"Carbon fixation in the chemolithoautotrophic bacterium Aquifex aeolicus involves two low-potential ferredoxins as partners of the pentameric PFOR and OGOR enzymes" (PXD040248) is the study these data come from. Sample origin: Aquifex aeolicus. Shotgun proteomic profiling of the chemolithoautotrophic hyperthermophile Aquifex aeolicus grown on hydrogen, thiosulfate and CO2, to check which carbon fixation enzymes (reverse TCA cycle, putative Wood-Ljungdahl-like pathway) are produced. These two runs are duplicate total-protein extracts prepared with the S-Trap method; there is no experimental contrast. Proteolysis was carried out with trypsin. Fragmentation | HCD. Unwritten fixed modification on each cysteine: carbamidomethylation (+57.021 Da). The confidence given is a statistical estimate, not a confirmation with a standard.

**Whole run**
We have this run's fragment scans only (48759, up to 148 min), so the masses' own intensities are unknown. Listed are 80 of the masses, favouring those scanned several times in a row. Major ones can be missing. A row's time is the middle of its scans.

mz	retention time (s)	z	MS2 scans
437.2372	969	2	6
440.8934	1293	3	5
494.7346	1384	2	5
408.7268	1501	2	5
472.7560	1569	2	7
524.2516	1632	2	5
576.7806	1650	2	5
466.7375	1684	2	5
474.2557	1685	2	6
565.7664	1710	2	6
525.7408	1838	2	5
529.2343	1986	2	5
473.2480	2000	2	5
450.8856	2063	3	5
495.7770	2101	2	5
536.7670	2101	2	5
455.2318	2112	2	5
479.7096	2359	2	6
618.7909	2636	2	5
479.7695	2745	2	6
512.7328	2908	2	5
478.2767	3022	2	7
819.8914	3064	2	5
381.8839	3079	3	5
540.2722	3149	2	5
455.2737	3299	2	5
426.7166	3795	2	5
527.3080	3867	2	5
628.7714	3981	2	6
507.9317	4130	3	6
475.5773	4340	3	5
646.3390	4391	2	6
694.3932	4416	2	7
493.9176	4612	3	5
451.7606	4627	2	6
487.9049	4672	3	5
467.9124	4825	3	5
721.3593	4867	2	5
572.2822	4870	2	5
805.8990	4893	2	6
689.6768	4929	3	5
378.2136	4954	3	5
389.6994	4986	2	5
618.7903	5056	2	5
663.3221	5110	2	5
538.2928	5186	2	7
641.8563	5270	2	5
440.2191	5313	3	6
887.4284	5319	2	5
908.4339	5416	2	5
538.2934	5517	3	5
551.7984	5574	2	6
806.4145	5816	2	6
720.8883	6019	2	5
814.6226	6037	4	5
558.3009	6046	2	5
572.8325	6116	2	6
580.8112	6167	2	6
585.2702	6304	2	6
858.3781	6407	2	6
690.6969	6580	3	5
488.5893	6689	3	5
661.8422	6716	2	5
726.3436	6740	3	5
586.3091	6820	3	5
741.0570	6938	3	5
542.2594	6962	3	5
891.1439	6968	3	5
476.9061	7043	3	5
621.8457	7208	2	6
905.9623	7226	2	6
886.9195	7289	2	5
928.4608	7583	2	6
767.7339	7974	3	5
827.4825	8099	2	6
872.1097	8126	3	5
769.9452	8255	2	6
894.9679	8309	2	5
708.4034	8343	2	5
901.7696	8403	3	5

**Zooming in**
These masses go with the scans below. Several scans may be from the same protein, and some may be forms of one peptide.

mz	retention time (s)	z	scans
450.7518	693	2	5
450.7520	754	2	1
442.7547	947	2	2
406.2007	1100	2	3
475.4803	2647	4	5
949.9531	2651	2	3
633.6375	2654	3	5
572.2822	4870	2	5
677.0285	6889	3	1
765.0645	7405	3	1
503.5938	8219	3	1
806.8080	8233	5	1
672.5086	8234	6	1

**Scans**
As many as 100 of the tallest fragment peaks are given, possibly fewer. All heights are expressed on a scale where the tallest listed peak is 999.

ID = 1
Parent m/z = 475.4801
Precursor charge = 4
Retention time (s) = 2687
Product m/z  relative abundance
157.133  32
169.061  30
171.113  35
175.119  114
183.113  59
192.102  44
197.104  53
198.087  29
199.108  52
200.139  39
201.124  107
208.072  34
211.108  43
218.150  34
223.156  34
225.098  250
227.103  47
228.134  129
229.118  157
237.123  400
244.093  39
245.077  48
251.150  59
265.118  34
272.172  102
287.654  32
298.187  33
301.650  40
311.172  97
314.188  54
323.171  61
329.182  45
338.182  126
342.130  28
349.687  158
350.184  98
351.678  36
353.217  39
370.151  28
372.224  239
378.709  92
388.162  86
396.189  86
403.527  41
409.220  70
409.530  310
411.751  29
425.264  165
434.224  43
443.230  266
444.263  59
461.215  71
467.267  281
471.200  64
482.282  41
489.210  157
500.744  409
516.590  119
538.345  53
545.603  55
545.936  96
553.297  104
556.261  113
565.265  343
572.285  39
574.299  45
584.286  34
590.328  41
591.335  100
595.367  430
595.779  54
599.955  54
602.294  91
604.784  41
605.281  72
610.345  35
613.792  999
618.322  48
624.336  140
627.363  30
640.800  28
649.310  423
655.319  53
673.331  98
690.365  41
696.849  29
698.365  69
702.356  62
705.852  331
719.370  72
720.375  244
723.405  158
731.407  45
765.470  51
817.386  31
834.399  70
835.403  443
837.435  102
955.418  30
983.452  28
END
Shortlist:
- TYSHLAPEDEEQARPR [firm]
Protein: Heterodisulfide reductase subunit B (hdrB, O66718)
Assignments: 175.119 is y1 | 197.104 is internal-SH-28 | 199.108 is internal-PE-28 | 223.156 is internal-HL-28 | 225.098 is internal-SH | 227.103 is internal-PE | 237.123 is a2 | 245.077 is internal-ED | 251.150 is internal-HL | 265.118 is b2 | 272.172 is y2 | 301.650 is b5^2 | 314.188 is y5^2 | 338.182 is internal-SHL | 342.130 is internal-PED | 370.151 is internal-YSH-18 | 378.709 is y6^2 | 388.162 is internal-YSH | 409.220 is internal-SHLA | 409.530 is y10^3 | 434.224 is y7-18^2 | 443.230 is y7^2 | 461.215 is a4 | 471.200 is b4-18 | 482.282 is y4-17 | 489.210 is b4 | 500.744 is y8^2 | 516.590 is y13^3 | 545.603 is y14^3 | 545.936 is y14^3 M+1 | 556.261 is y9-18^2 | 565.265 is y9^2 | 574.299 is a5 | 584.286 is b5-18 | 599.955 is y15^3 | 602.294 is b5 | 604.784 is y10-18^2 | 605.281 is y10-17^2 | 610.345 is y5-17 | 613.792 is y10^2 | 627.363 is y5 | 640.800 is y11-17^2 | 649.310 is y11^2 | 655.319 is b6-18 | 673.331 is b6 | 696.849 is y12-18^2 | 705.852 is y12^2 | 983.452 is y8-17
Another precursor seems to contribute: IDEFAPGAK, 2+, precursor 474.25. Ions: 218.150 is y2 | 229.118 is b2 | 372.224 is y4 | 590.328 is y6 | 719.370 is y7 | 834.399 is y8

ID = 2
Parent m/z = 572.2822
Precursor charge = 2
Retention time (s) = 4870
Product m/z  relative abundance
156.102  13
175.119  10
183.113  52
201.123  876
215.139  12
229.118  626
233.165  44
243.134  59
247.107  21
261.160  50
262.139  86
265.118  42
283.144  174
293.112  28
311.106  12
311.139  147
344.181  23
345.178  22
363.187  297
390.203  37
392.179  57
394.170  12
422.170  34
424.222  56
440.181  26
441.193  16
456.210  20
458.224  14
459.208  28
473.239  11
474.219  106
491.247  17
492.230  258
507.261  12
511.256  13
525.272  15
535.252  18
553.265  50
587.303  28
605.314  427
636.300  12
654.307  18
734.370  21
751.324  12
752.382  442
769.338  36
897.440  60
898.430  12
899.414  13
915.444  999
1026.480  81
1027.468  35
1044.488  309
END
Shortlist:
- VEYFLETDK [firm]
Protein: Heterodisulfide reductase subunit B (hdrB, O66718)
Assignments: 201.123 is a2 | 215.139 is internal-LE-28 | 229.118 is b2 | 233.165 is internal-FL-28 | 243.134 is internal-LE | 261.160 is internal-FL | 262.139 is y2 | 265.118 is internal-EY-28 | 283.144 is internal-YF-28 | 293.112 is internal-EY | 311.139 is internal-YF | 344.181 is internal-LET | 345.178 is y3-18 | 363.187 is y3 | 390.203 is internal-FLE | 392.179 is b3 | 422.170 is internal-EYF-18 | 424.222 is internal-YFL | 440.181 is internal-EYF | 458.224 is y7^2 | 459.208 is internal-LETD | 474.219 is y4-18 | 491.247 is internal-FLET | 492.230 is y4 | 553.265 is internal-EYFL | 587.303 is y5-18 | 605.314 is y5 | 734.370 is y6-18 | 752.382 is y6 | 897.440 is y7-18 | 915.444 is y7 | 1026.480 is y8-18 | 1027.468 is y8-17 | 1044.488 is y8

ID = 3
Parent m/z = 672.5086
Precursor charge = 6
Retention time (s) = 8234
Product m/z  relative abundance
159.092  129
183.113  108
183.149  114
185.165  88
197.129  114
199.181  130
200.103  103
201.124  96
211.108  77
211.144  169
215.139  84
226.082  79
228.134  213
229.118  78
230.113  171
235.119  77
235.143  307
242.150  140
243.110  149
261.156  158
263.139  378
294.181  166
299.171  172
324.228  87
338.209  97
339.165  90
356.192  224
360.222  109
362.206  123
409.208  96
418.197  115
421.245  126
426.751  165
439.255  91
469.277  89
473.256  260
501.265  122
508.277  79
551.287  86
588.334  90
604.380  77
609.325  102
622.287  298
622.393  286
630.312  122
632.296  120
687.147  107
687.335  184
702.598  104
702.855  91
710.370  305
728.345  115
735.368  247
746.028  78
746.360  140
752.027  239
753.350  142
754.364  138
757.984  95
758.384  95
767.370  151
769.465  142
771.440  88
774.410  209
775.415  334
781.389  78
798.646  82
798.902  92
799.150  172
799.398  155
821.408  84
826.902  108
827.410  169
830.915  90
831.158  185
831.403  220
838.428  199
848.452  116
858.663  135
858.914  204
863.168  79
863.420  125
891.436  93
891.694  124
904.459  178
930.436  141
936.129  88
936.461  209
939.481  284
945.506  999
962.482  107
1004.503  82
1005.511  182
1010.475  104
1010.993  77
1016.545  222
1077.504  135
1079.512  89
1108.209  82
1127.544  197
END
Shortlist:
- INQLLQEAGEKPLDNIPHTYHILEWFYHEAGPEK [good]
Protein: Heterodisulfide reductase subunit B (hdrB, O66718)
Assignments: 159.092 is immonium W | 211.108 is b2-17 | 228.134 is b2 | 339.165 is b3-17 | 356.192 is b3 | 469.277 is b4 | 501.265 is y5 | 630.312 is y6 | 632.296 is y10^2 | 752.027 is y18^3 | 753.350 is y12^2 | 767.370 is y7 | 775.415 is b14^2 | 930.436 is y8 | 936.129 is y23^3 | 936.461 is y23^3 M+1 | 1010.475 is y16^2 | 1077.504 is y9 | 1127.544 is y18^2

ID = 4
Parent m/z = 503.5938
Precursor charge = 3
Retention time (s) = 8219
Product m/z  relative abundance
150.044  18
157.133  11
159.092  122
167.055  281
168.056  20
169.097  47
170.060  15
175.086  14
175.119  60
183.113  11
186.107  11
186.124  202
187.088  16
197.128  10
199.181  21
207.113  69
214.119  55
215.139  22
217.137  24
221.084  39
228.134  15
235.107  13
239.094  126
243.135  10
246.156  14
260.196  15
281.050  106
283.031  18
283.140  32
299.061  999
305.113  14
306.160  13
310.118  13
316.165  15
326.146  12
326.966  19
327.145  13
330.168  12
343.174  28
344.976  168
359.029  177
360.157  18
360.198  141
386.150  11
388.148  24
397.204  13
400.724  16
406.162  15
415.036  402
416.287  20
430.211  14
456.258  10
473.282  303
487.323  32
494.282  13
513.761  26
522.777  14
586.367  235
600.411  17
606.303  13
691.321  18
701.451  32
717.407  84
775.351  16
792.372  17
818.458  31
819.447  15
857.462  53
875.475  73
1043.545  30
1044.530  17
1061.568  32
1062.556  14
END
Shortlist:
- NVSFWGTMLLNAR [firm]
Protein: Heterodisulfide reductase subunit B (hdrB, O66718)
Assignments: 159.092 is immonium W | 175.119 is y1 | 186.124 is a2 | 214.119 is b2 | 246.156 is y2 | 283.140 is b3-18 | 343.174 is y3-17 | 360.198 is y3 | 400.724 is y7-18^2 | 430.211 is b4-18 | 456.258 is y4-17 | 473.282 is y4 | 586.367 is y5 | 691.321 is b6 | 717.407 is y6 | 792.372 is b7 | 818.458 is y7 | 857.462 is y8-18 | 875.475 is y8 | 1043.545 is y9-18 | 1044.530 is y9-17

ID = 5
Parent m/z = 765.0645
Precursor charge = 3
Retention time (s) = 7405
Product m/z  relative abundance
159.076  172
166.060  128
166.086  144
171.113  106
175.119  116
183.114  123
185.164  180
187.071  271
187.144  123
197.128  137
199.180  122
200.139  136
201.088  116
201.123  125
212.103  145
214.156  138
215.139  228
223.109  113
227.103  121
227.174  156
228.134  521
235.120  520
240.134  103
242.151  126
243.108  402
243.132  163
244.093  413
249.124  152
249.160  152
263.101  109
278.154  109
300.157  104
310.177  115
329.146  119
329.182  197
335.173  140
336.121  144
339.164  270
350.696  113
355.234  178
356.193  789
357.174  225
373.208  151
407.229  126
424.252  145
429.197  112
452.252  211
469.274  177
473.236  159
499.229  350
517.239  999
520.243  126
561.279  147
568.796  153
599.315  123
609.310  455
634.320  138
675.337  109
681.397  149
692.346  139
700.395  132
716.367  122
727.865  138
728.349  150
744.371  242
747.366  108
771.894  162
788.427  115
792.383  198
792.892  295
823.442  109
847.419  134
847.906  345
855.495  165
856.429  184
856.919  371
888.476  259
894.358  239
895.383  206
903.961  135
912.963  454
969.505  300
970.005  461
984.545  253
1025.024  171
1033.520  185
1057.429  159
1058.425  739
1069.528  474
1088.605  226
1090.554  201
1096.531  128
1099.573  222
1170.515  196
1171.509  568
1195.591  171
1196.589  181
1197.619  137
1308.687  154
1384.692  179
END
Against scan 3, this peptide measures about 1736.84 Da lighter. Recurring here: that scan's b2, b3 and b4.
Shortlist:
- INQLLQEAGEKPLDNIPHTY [firm]
Protein: Heterodisulfide reductase subunit B (hdrB, O66718)
Assignments: 200.139 is a2 | 228.134 is b2 | 329.146 is internal-QEA | 339.164 is b3-17 | 355.234 is internal-QLL | 356.193 is b3 | 452.252 is b4-17 | 469.274 is b4 | 499.229 is y4-18 | 517.239 is y4 | 599.315 is y10^2 | 692.346 is y12^2 | 727.865 is y13^2 | 744.371 is y6 | 792.383 is y14^2 | 792.892 is y14^2 M+1 | 823.442 is b15-18^2 | 847.419 is y15-18^2 | 847.906 is y15-17^2 | 856.429 is y15^2 | 903.961 is y16-18^2 | 912.963 is y16^2 | 969.505 is y17^2 | 970.005 is y17^2 M+1 | 1025.024 is y18-17^2 | 1033.520 is y18^2 | 1069.528 is y9 | 1090.554 is y19^2 | 1197.619 is y10

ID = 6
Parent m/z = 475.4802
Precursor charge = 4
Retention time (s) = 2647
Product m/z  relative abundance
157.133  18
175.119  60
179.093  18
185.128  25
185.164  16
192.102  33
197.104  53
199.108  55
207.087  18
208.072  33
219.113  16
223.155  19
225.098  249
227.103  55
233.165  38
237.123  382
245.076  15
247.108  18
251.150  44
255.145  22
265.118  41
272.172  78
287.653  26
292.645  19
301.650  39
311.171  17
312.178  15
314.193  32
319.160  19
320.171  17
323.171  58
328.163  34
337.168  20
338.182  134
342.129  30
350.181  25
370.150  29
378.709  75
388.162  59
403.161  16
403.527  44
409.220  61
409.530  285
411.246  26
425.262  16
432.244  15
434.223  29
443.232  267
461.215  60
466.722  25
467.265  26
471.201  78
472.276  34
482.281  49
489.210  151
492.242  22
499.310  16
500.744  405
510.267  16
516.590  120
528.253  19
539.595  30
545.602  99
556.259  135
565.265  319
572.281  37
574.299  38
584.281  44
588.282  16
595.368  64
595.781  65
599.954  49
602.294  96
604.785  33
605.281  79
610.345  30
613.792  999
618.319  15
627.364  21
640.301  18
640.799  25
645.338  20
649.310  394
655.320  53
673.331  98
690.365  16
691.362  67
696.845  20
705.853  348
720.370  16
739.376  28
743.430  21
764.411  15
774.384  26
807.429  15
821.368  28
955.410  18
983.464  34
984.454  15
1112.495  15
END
Same precursor as scan 1. The peaks in common include that scan's y9^2, y10^2, y10^3, y11^2, y12^2, y13^3, y14^3 and y15^3.
Shortlist:
- TYSHLAPEDEEQARPR [firm]
Protein: Heterodisulfide reductase subunit B (hdrB, O66718)
Assignments: 157.133 is internal-LA-28 | 175.119 is y1 | 185.128 is internal-LA | 197.104 is internal-SH-28 | 199.108 is internal-PE-28 | 207.087 is internal-SH-18 | 223.155 is internal-HL-28 | 225.098 is internal-SH | 227.103 is internal-PE | 237.123 is a2 | 245.076 is internal-ED | 247.108 is b2-18 | 251.150 is internal-HL | 255.145 is y2-17 | 265.118 is b2 | 272.172 is y2 | 292.645 is b5-18^2 | 301.650 is b5^2 | 320.171 is internal-SHL-18 | 328.163 is b6-18^2 | 337.168 is b6^2 | 338.182 is internal-SHL | 342.129 is internal-PED | 370.150 is internal-YSH-18 | 378.709 is y6^2 | 388.162 is internal-YSH | 409.220 is internal-SHLA | 409.530 is y10^3 | 411.246 is y3-17 | 434.223 is y7-18^2 | 443.232 is y7^2 | 461.215 is a4 | 471.201 is b4-18 | 482.281 is y4-17 | 489.210 is b4 | 499.310 is y4 | 500.744 is y8^2 | 516.590 is y13^3 | 545.602 is y14^3 | 556.259 is y9-18^2 | 565.265 is y9^2 | 574.299 is a5 | 584.281 is b5-18 | 599.954 is y15^3 | 602.294 is b5 | 604.785 is y10-18^2 | 605.281 is y10-17^2 | 610.345 is y5-17 | 613.792 is y10^2 | 627.364 is y5 | 640.301 is y11-18^2 | 640.799 is y11-17^2 | 645.338 is a6 | 649.310 is y11^2 | 655.320 is b6-18 | 673.331 is b6 | 696.845 is y12-18^2 | 705.853 is y12^2 | 774.384 is y13^2 | 1112.495 is y9-17

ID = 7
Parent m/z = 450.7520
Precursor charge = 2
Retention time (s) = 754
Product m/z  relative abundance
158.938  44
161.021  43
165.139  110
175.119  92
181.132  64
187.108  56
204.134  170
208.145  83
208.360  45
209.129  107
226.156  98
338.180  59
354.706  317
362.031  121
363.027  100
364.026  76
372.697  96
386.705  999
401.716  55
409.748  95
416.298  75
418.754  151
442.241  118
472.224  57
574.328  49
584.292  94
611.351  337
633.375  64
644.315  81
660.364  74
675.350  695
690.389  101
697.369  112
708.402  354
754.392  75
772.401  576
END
Shortlist:
- KPPM(+15.99)GGIGK [firm]
Protein: Heterodisulfide reductase subunit B (hdrB, O66718)
Assignments: 187.108 is y2-17 | 204.134 is y2 | 208.145 is b2-18 | 209.129 is b2-17 | 226.156 is b2 | 338.180 is y7^2 | 354.706 is y8-64^2 | 386.705 is y8^2 | 418.754 is prec-64^2 | 442.241 is prec-17^2 | 472.224 is internal-PM(+15.99)GGI | 584.292 is b6 | 611.351 is y7-64 | 633.375 is b7-64 | 675.350 is y7 | 690.389 is b8-64 | 697.369 is b7 | 708.402 is y8-64 | 754.392 is b8 | 772.401 is y8

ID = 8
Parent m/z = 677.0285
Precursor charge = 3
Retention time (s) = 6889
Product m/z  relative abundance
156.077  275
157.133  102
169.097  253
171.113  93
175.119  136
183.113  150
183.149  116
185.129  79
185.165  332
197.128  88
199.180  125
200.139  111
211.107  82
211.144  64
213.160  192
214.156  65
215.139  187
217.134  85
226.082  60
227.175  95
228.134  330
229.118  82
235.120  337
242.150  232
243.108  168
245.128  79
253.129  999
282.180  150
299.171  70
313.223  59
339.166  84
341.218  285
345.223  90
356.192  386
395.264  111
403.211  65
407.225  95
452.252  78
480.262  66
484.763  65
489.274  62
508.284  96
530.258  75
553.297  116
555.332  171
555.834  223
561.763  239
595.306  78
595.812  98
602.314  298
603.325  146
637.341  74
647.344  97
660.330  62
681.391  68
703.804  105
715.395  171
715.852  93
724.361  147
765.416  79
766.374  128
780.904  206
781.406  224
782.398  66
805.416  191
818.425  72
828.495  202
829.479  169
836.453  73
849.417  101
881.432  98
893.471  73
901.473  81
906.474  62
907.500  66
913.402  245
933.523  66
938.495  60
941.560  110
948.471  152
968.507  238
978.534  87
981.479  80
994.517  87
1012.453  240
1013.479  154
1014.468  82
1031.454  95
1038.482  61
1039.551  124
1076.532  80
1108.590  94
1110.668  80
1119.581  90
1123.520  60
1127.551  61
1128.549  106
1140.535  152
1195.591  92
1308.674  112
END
Compared with scan 5, this peptide measures about 264.11 Da lighter. Recurring here: scan 5's b2 and b3. Shifted by that mass, divided by the ion's charge: that scan's y4 to 253.129 (y2 here), y6 to 480.262 (y4 here), y9 to 805.416 (y7 here), y10 to 933.523 (y8 here), y13^2 to 595.812 (y11^2 here).
Shortlist:
- INQLLQEAGEKPLDNIPH [firm]
Protein: Heterodisulfide reductase subunit B (hdrB, O66718)
Assignments: 156.077 is y1 | 200.139 is a2 | 211.107 is b2-17 | 228.134 is b2 | 235.120 is y2-18 | 253.129 is y2 | 339.166 is b3-17 | 356.192 is b3 | 403.211 is y7^2 | 452.252 is b4-17 | 480.262 is y4 | 553.297 is internal-PLDNI | 595.812 is y11^2 | 660.330 is y12^2 | 715.852 is y13-17^2 | 724.361 is y13^2 | 780.904 is y14^2 | 781.406 is y14^2 M+1 | 805.416 is y7 | 893.471 is b8-17 | 901.473 is y16^2 | 933.523 is y8 | 1119.581 is y10

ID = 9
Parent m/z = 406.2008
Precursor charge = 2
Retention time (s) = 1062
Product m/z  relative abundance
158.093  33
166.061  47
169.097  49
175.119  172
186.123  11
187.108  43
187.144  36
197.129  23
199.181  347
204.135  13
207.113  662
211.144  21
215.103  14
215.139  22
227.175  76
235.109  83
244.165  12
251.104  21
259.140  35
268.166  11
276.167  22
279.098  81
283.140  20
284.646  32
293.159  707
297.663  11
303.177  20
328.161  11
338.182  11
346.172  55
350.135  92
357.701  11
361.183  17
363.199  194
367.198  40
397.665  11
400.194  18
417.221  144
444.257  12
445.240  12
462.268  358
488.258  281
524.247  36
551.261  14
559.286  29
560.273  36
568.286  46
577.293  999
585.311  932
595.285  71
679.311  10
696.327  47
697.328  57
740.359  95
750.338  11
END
Shortlist:
- AYDVSTR [firm]
Protein: Heterodisulfide reductase subunit B (hdrB, O66718)
Assignments: 158.093 is y1-17 | 169.097 is internal-VS-18 | 175.119 is y1 | 187.108 is internal-VS | 207.113 is a2 | 215.103 is internal-DV | 235.109 is b2 | 251.104 is internal-YD-28 | 259.140 is y2-17 | 276.167 is y2 | 279.098 is internal-YD | 346.172 is y3-17 | 350.135 is b3 | 363.199 is y3 | 444.257 is y4-18 | 445.240 is y4-17 | 462.268 is y4 | 559.286 is y5-18 | 560.273 is y5-17 | 577.293 is y5 | 740.359 is y6
Another precursor seems to contribute: ITAYADR, 2+, precursor 405.21. Ions: 215.139 is b2 | 361.183 is y3 | 524.247 is y4 | 595.285 is y5 | 696.327 is y6

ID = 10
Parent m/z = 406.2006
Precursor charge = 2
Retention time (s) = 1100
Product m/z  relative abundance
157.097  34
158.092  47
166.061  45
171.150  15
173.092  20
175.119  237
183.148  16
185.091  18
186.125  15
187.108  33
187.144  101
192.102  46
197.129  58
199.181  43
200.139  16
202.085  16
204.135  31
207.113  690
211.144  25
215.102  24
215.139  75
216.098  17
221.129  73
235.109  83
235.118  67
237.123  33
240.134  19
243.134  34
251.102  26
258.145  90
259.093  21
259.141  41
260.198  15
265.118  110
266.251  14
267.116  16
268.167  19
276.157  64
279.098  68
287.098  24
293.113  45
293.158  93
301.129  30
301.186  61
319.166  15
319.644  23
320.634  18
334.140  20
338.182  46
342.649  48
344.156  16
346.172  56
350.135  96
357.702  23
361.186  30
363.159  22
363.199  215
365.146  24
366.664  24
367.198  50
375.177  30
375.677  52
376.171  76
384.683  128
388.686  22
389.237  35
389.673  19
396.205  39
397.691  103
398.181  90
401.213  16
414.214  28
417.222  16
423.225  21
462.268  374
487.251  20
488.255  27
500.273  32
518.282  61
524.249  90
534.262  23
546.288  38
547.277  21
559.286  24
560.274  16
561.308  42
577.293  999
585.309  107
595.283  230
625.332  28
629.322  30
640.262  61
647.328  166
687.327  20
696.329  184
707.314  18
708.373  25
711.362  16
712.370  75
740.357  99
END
The same precursor as scan 9. Shared peaks include scan 9's b2, b3, y1, y3, y4, y5 and y6.
Shortlist:
- AYDVSTR [firm]
Protein: Heterodisulfide reductase subunit B (hdrB, O66718)
Assignments: 158.092 is y1-17 | 175.119 is y1 | 187.108 is internal-VS | 207.113 is a2 | 215.102 is internal-DV | 235.109 is b2 | 251.102 is internal-YD-28 | 259.141 is y2-17 | 279.098 is internal-YD | 346.172 is y3-17 | 350.135 is b3 | 363.199 is y3 | 397.691 is prec-17^2 | 462.268 is y4 | 559.286 is y5-18 | 560.274 is y5-17 | 577.293 is y5 | 740.357 is y6
Another precursor seems to contribute: ITAYADR, 2+, precursor 405.21. Ions: 215.139 is b2 | 361.186 is y3 | 524.249 is y4 | 595.283 is y5 | 696.329 is y6

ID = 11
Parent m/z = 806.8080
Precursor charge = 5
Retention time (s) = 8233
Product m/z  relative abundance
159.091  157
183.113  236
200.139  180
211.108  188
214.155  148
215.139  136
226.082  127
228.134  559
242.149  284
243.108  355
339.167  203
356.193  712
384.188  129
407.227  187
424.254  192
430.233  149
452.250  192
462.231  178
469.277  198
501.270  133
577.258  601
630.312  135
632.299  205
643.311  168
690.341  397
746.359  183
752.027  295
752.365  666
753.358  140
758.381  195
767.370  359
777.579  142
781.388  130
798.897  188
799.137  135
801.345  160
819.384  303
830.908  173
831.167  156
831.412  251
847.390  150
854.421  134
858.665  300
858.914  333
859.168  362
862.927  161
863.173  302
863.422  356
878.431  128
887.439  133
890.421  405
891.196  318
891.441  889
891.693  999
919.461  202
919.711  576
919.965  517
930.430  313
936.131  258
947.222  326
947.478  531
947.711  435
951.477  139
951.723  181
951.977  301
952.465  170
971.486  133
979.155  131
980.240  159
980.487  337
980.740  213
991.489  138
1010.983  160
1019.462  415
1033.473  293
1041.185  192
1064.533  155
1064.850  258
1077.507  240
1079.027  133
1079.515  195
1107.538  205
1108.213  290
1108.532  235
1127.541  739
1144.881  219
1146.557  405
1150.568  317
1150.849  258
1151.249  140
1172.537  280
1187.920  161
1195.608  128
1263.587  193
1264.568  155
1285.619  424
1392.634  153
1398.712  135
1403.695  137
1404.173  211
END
The same neutral mass as scan 3, at another charge and at about the same time. Recurring here: scan 3's y7, y8, y9, y10^2, y12^2, y18^2, y18^3 and y23^3.
Shortlist:
- INQLLQEAGEKPLDNIPHTYHILEWFYHEAGPEK [firm]
Protein: Heterodisulfide reductase subunit B (hdrB, O66718)
Assignments: 159.091 is immonium W | 200.139 is a2 | 211.108 is b2-17 | 228.134 is b2 | 339.167 is b3-17 | 356.193 is b3 | 384.188 is y7^2 | 430.233 is y4 | 452.250 is b4-17 | 469.277 is b4 | 501.270 is y5 | 630.312 is y6 | 632.299 is y10^2 | 752.027 is y18^3 | 752.365 is y18^3 M+1 | 753.358 is y12^2 | 767.370 is y7 | 878.431 is y14^2 | 930.430 is y8 | 936.131 is y23^3 | 1064.533 is y27^3 | 1077.507 is y9 | 1079.027 is y17^2 | 1107.538 is y28^3 | 1127.541 is y18^2 | 1187.920 is y30^3 | 1263.587 is y10 | 1392.634 is y11 | 1403.695 is y23^2

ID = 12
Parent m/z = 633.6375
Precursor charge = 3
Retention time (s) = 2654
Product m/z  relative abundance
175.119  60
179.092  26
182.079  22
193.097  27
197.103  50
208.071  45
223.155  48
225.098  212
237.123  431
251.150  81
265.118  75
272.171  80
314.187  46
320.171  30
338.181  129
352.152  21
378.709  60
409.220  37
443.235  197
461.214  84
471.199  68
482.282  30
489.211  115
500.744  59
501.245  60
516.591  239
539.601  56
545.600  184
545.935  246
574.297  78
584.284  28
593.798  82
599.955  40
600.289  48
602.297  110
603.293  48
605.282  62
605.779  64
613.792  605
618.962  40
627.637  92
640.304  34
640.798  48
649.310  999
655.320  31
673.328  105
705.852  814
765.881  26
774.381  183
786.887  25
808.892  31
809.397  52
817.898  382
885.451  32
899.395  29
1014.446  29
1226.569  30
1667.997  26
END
Same neutral mass as scan 1, in a different charge state. Shared peaks include that scan's y7^2, y8^2, y10^2, y11^2, y12^2, y13^3, y14^3 and y15^3.
Shortlist:
- TYSHLAPEDEEQARPR [firm]
Protein: Heterodisulfide reductase subunit B (hdrB, O66718)
Assignments: 175.119 is y1 | 197.103 is internal-SH-28 | 223.155 is internal-HL-28 | 225.098 is internal-SH | 237.123 is a2 | 251.150 is internal-HL | 265.118 is b2 | 272.171 is y2 | 314.187 is y5^2 | 320.171 is internal-SHL-18 | 338.181 is internal-SHL | 352.152 is b3 | 378.709 is y6^2 | 409.220 is internal-SHLA | 443.235 is y7^2 | 461.214 is a4 | 471.199 is b4-18 | 482.282 is y4-17 | 489.211 is b4 | 500.744 is y8^2 | 501.245 is internal-YSHL | 516.591 is y13^3 | 545.600 is y14^3 | 545.935 is y14^3 M+1 | 574.297 is a5 | 584.284 is b5-18 | 599.955 is y15^3 | 600.289 is y15^3 M+1 | 602.297 is b5 | 605.282 is y10-17^2 | 605.779 is y10-17^2 M+1 | 613.792 is y10^2 | 627.637 is prec-18^3 | 640.304 is y11-18^2 | 640.798 is y11-17^2 | 649.310 is y11^2 | 655.320 is b6-18 | 673.328 is b6 | 705.852 is y12^2 | 774.381 is y13^2 | 808.892 is y14-18^2 | 809.397 is y14-18^2 M+1 | 817.898 is y14^2 | 885.451 is y7 | 1014.446 is b9 | 1226.569 is y10

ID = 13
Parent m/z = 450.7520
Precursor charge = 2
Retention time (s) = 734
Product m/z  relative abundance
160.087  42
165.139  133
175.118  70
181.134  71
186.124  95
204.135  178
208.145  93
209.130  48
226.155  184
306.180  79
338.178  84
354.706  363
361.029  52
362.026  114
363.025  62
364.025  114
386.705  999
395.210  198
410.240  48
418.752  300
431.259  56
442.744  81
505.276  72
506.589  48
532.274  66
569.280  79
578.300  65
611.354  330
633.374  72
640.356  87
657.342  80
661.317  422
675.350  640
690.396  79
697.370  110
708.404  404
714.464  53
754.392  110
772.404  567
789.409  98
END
The same precursor as scan 7 and at about the same time. The peaks in common include that scan's b2, b7, b8, y2, y7, y7^2, y8 and y8^2.
Shortlist:
- KPPM(+15.99)GGIGK [firm]
Protein: Heterodisulfide reductase subunit B (hdrB, O66718)
Assignments: 186.124 is y2-18 | 204.135 is y2 | 208.145 is b2-18 | 209.130 is b2-17 | 226.155 is b2 | 306.180 is b3-17 | 338.178 is y7^2 | 354.706 is y8-64^2 | 386.705 is y8^2 | 418.752 is prec-64^2 | 431.259 is y5 | 569.280 is internal-PPM(+15.99)GGI | 578.300 is y6 | 611.354 is y7-64 | 633.374 is b7-64 | 675.350 is y7 | 690.396 is b8-64 | 697.370 is b7 | 708.404 is y8-64 | 754.392 is b8 | 772.404 is y8

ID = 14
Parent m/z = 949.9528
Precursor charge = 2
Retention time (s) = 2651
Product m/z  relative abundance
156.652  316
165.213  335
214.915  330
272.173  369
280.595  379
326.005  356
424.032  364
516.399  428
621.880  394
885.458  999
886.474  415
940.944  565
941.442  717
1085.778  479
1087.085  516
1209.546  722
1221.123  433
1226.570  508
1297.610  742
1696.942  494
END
Same neutral mass as scan 12, at another charge and at about the same time. The peaks in common include scan 12's y2, y7 and y10.
Shortlist:
- TYSHLAPEDEEQARPR [good]
Protein: Heterodisulfide reductase subunit B (hdrB, O66718)
Assignments: 272.173 is y2 | 885.458 is y7 | 940.944 is prec-18^2 | 941.442 is prec-17^2 | 1209.546 is y10-17 | 1226.570 is y10 | 1297.610 is y11

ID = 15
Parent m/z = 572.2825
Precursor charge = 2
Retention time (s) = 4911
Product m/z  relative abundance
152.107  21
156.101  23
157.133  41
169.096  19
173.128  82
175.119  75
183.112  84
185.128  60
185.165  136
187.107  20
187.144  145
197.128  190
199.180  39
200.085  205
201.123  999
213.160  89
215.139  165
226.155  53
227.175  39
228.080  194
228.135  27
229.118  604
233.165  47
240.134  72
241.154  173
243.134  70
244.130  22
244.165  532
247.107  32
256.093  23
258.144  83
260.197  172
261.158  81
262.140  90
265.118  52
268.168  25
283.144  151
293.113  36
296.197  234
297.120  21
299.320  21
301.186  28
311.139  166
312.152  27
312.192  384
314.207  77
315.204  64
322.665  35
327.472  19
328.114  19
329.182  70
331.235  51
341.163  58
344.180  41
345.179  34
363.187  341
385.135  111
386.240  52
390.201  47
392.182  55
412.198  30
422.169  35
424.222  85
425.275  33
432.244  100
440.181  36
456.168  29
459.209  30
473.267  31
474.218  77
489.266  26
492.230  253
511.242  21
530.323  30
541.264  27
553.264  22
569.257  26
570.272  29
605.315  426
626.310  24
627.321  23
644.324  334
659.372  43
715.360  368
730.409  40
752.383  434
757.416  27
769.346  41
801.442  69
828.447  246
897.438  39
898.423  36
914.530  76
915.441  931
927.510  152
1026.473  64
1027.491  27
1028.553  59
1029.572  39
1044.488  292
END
The same precursor as scan 2. The peaks in common include scan 2's b3, y2, y3, y4, y5, y6, y7 and y8.
Shortlist:
- VEYFLETDK [firm]
Protein: Heterodisulfide reductase subunit B (hdrB, O66718)
Assignments: 201.123 is a2 | 229.118 is b2 | 233.165 is internal-FL-28 | 243.134 is internal-LE | 244.130 is y2-18 | 261.158 is internal-FL | 262.140 is y2 | 265.118 is internal-EY-28 | 283.144 is internal-YF-28 | 293.113 is internal-EY | 311.139 is internal-YF | 344.180 is internal-LET | 345.179 is y3-18 | 363.187 is y3 | 390.201 is internal-FLE | 392.182 is b3 | 422.169 is internal-EYF-18 | 424.222 is internal-YFL | 440.181 is internal-EYF | 459.209 is internal-LETD | 474.218 is y4-18 | 492.230 is y4 | 553.264 is internal-EYFL | 605.315 is y5 | 752.383 is y6 | 897.438 is y7-18 | 898.423 is y7-17 | 915.441 is y7 | 1026.473 is y8-18 | 1044.488 is y8
Another precursor seems to contribute: ITVIAPDGDLK, 2+, precursor 571.33. Ions: 215.139 is b2 | 260.197 is y2 | 314.207 is b3 | 432.244 is y4 | 644.324 is y6 | 715.360 is y7 | 828.447 is y8 | 927.510 is y9

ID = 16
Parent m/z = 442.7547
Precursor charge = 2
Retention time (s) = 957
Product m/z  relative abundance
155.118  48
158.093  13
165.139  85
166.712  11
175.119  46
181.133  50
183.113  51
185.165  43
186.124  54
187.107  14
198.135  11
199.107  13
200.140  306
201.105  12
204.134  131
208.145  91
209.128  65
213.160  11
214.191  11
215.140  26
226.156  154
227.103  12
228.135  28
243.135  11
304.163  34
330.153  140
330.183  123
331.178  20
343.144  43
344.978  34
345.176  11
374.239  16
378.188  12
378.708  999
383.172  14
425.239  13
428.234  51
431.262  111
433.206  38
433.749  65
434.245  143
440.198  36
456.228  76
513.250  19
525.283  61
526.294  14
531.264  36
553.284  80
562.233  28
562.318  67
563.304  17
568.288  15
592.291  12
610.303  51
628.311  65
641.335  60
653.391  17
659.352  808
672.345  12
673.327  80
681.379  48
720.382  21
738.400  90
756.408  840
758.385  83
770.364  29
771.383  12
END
Compared with scan 7, this peptide measures about 15.99 Da lighter. Shared peaks include scan 7's b2 and y2. Moved by the same mass, divided by the ion's charge: scan 7's b6 to 568.288, b7 to 681.379, b8 to 738.400, y7 to 659.352, y7^2 to 330.183.
Shortlist:
- KPPMGGIGK [firm]
Protein: Heterodisulfide reductase subunit B (hdrB, O66718)
Assignments: 186.124 is y2-18 | 187.107 is y2-17 | 204.134 is y2 | 208.145 is b2-18 | 209.128 is b2-17 | 226.156 is b2 | 228.135 is internal-GGI | 330.183 is y7^2 | 343.144 is internal-PMGG | 374.239 is y4 | 378.708 is y8^2 | 431.262 is y5 | 433.749 is prec-18^2 | 434.245 is prec-17^2 | 440.198 is internal-PPMGG | 456.228 is internal-PMGGI | 513.250 is internal-PMGGIG | 553.284 is internal-PPMGGI | 568.288 is b6 | 659.352 is y7 | 681.379 is b7 | 720.382 is b8-18 | 738.400 is b8 | 756.408 is y8

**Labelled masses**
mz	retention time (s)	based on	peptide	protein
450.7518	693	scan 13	KPPM(+15.99)GGIGK	hdrB
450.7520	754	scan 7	KPPM(+15.99)GGIGK	hdrB
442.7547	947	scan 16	KPPMGGIGK	hdrB
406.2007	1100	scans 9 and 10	AYDVSTR	hdrB
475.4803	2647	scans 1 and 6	TYSHLAPEDEEQARPR	hdrB
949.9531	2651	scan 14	TYSHLAPEDEEQARPR	hdrB
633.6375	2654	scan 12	TYSHLAPEDEEQARPR	hdrB
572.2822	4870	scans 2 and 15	VEYFLETDK	hdrB
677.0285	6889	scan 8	INQLLQEAGEKPLDNIPH	hdrB
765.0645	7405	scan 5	INQLLQEAGEKPLDNIPHTY	hdrB
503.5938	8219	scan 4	NVSFWGTMLLNAR	hdrB
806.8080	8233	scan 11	INQLLQEAGEKPLDNIPHTYHILEWFYHEAGPEK	hdrB
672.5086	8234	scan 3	INQLLQEAGEKPLDNIPHTYHILEWFYHEAGPEK	hdrB

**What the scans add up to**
- Scans 1, 2, 3, 4, 5, 6, 7, 8, 9, 10, 11, 12, 13, 14, 15 and 16: 8 peptides of Heterodisulfide reductase subunit B (hdrB, O66718). These scans cover residues 9-17, 33-39, 65-77, 104-112, 118-151 and 182-197 of its 331 residues.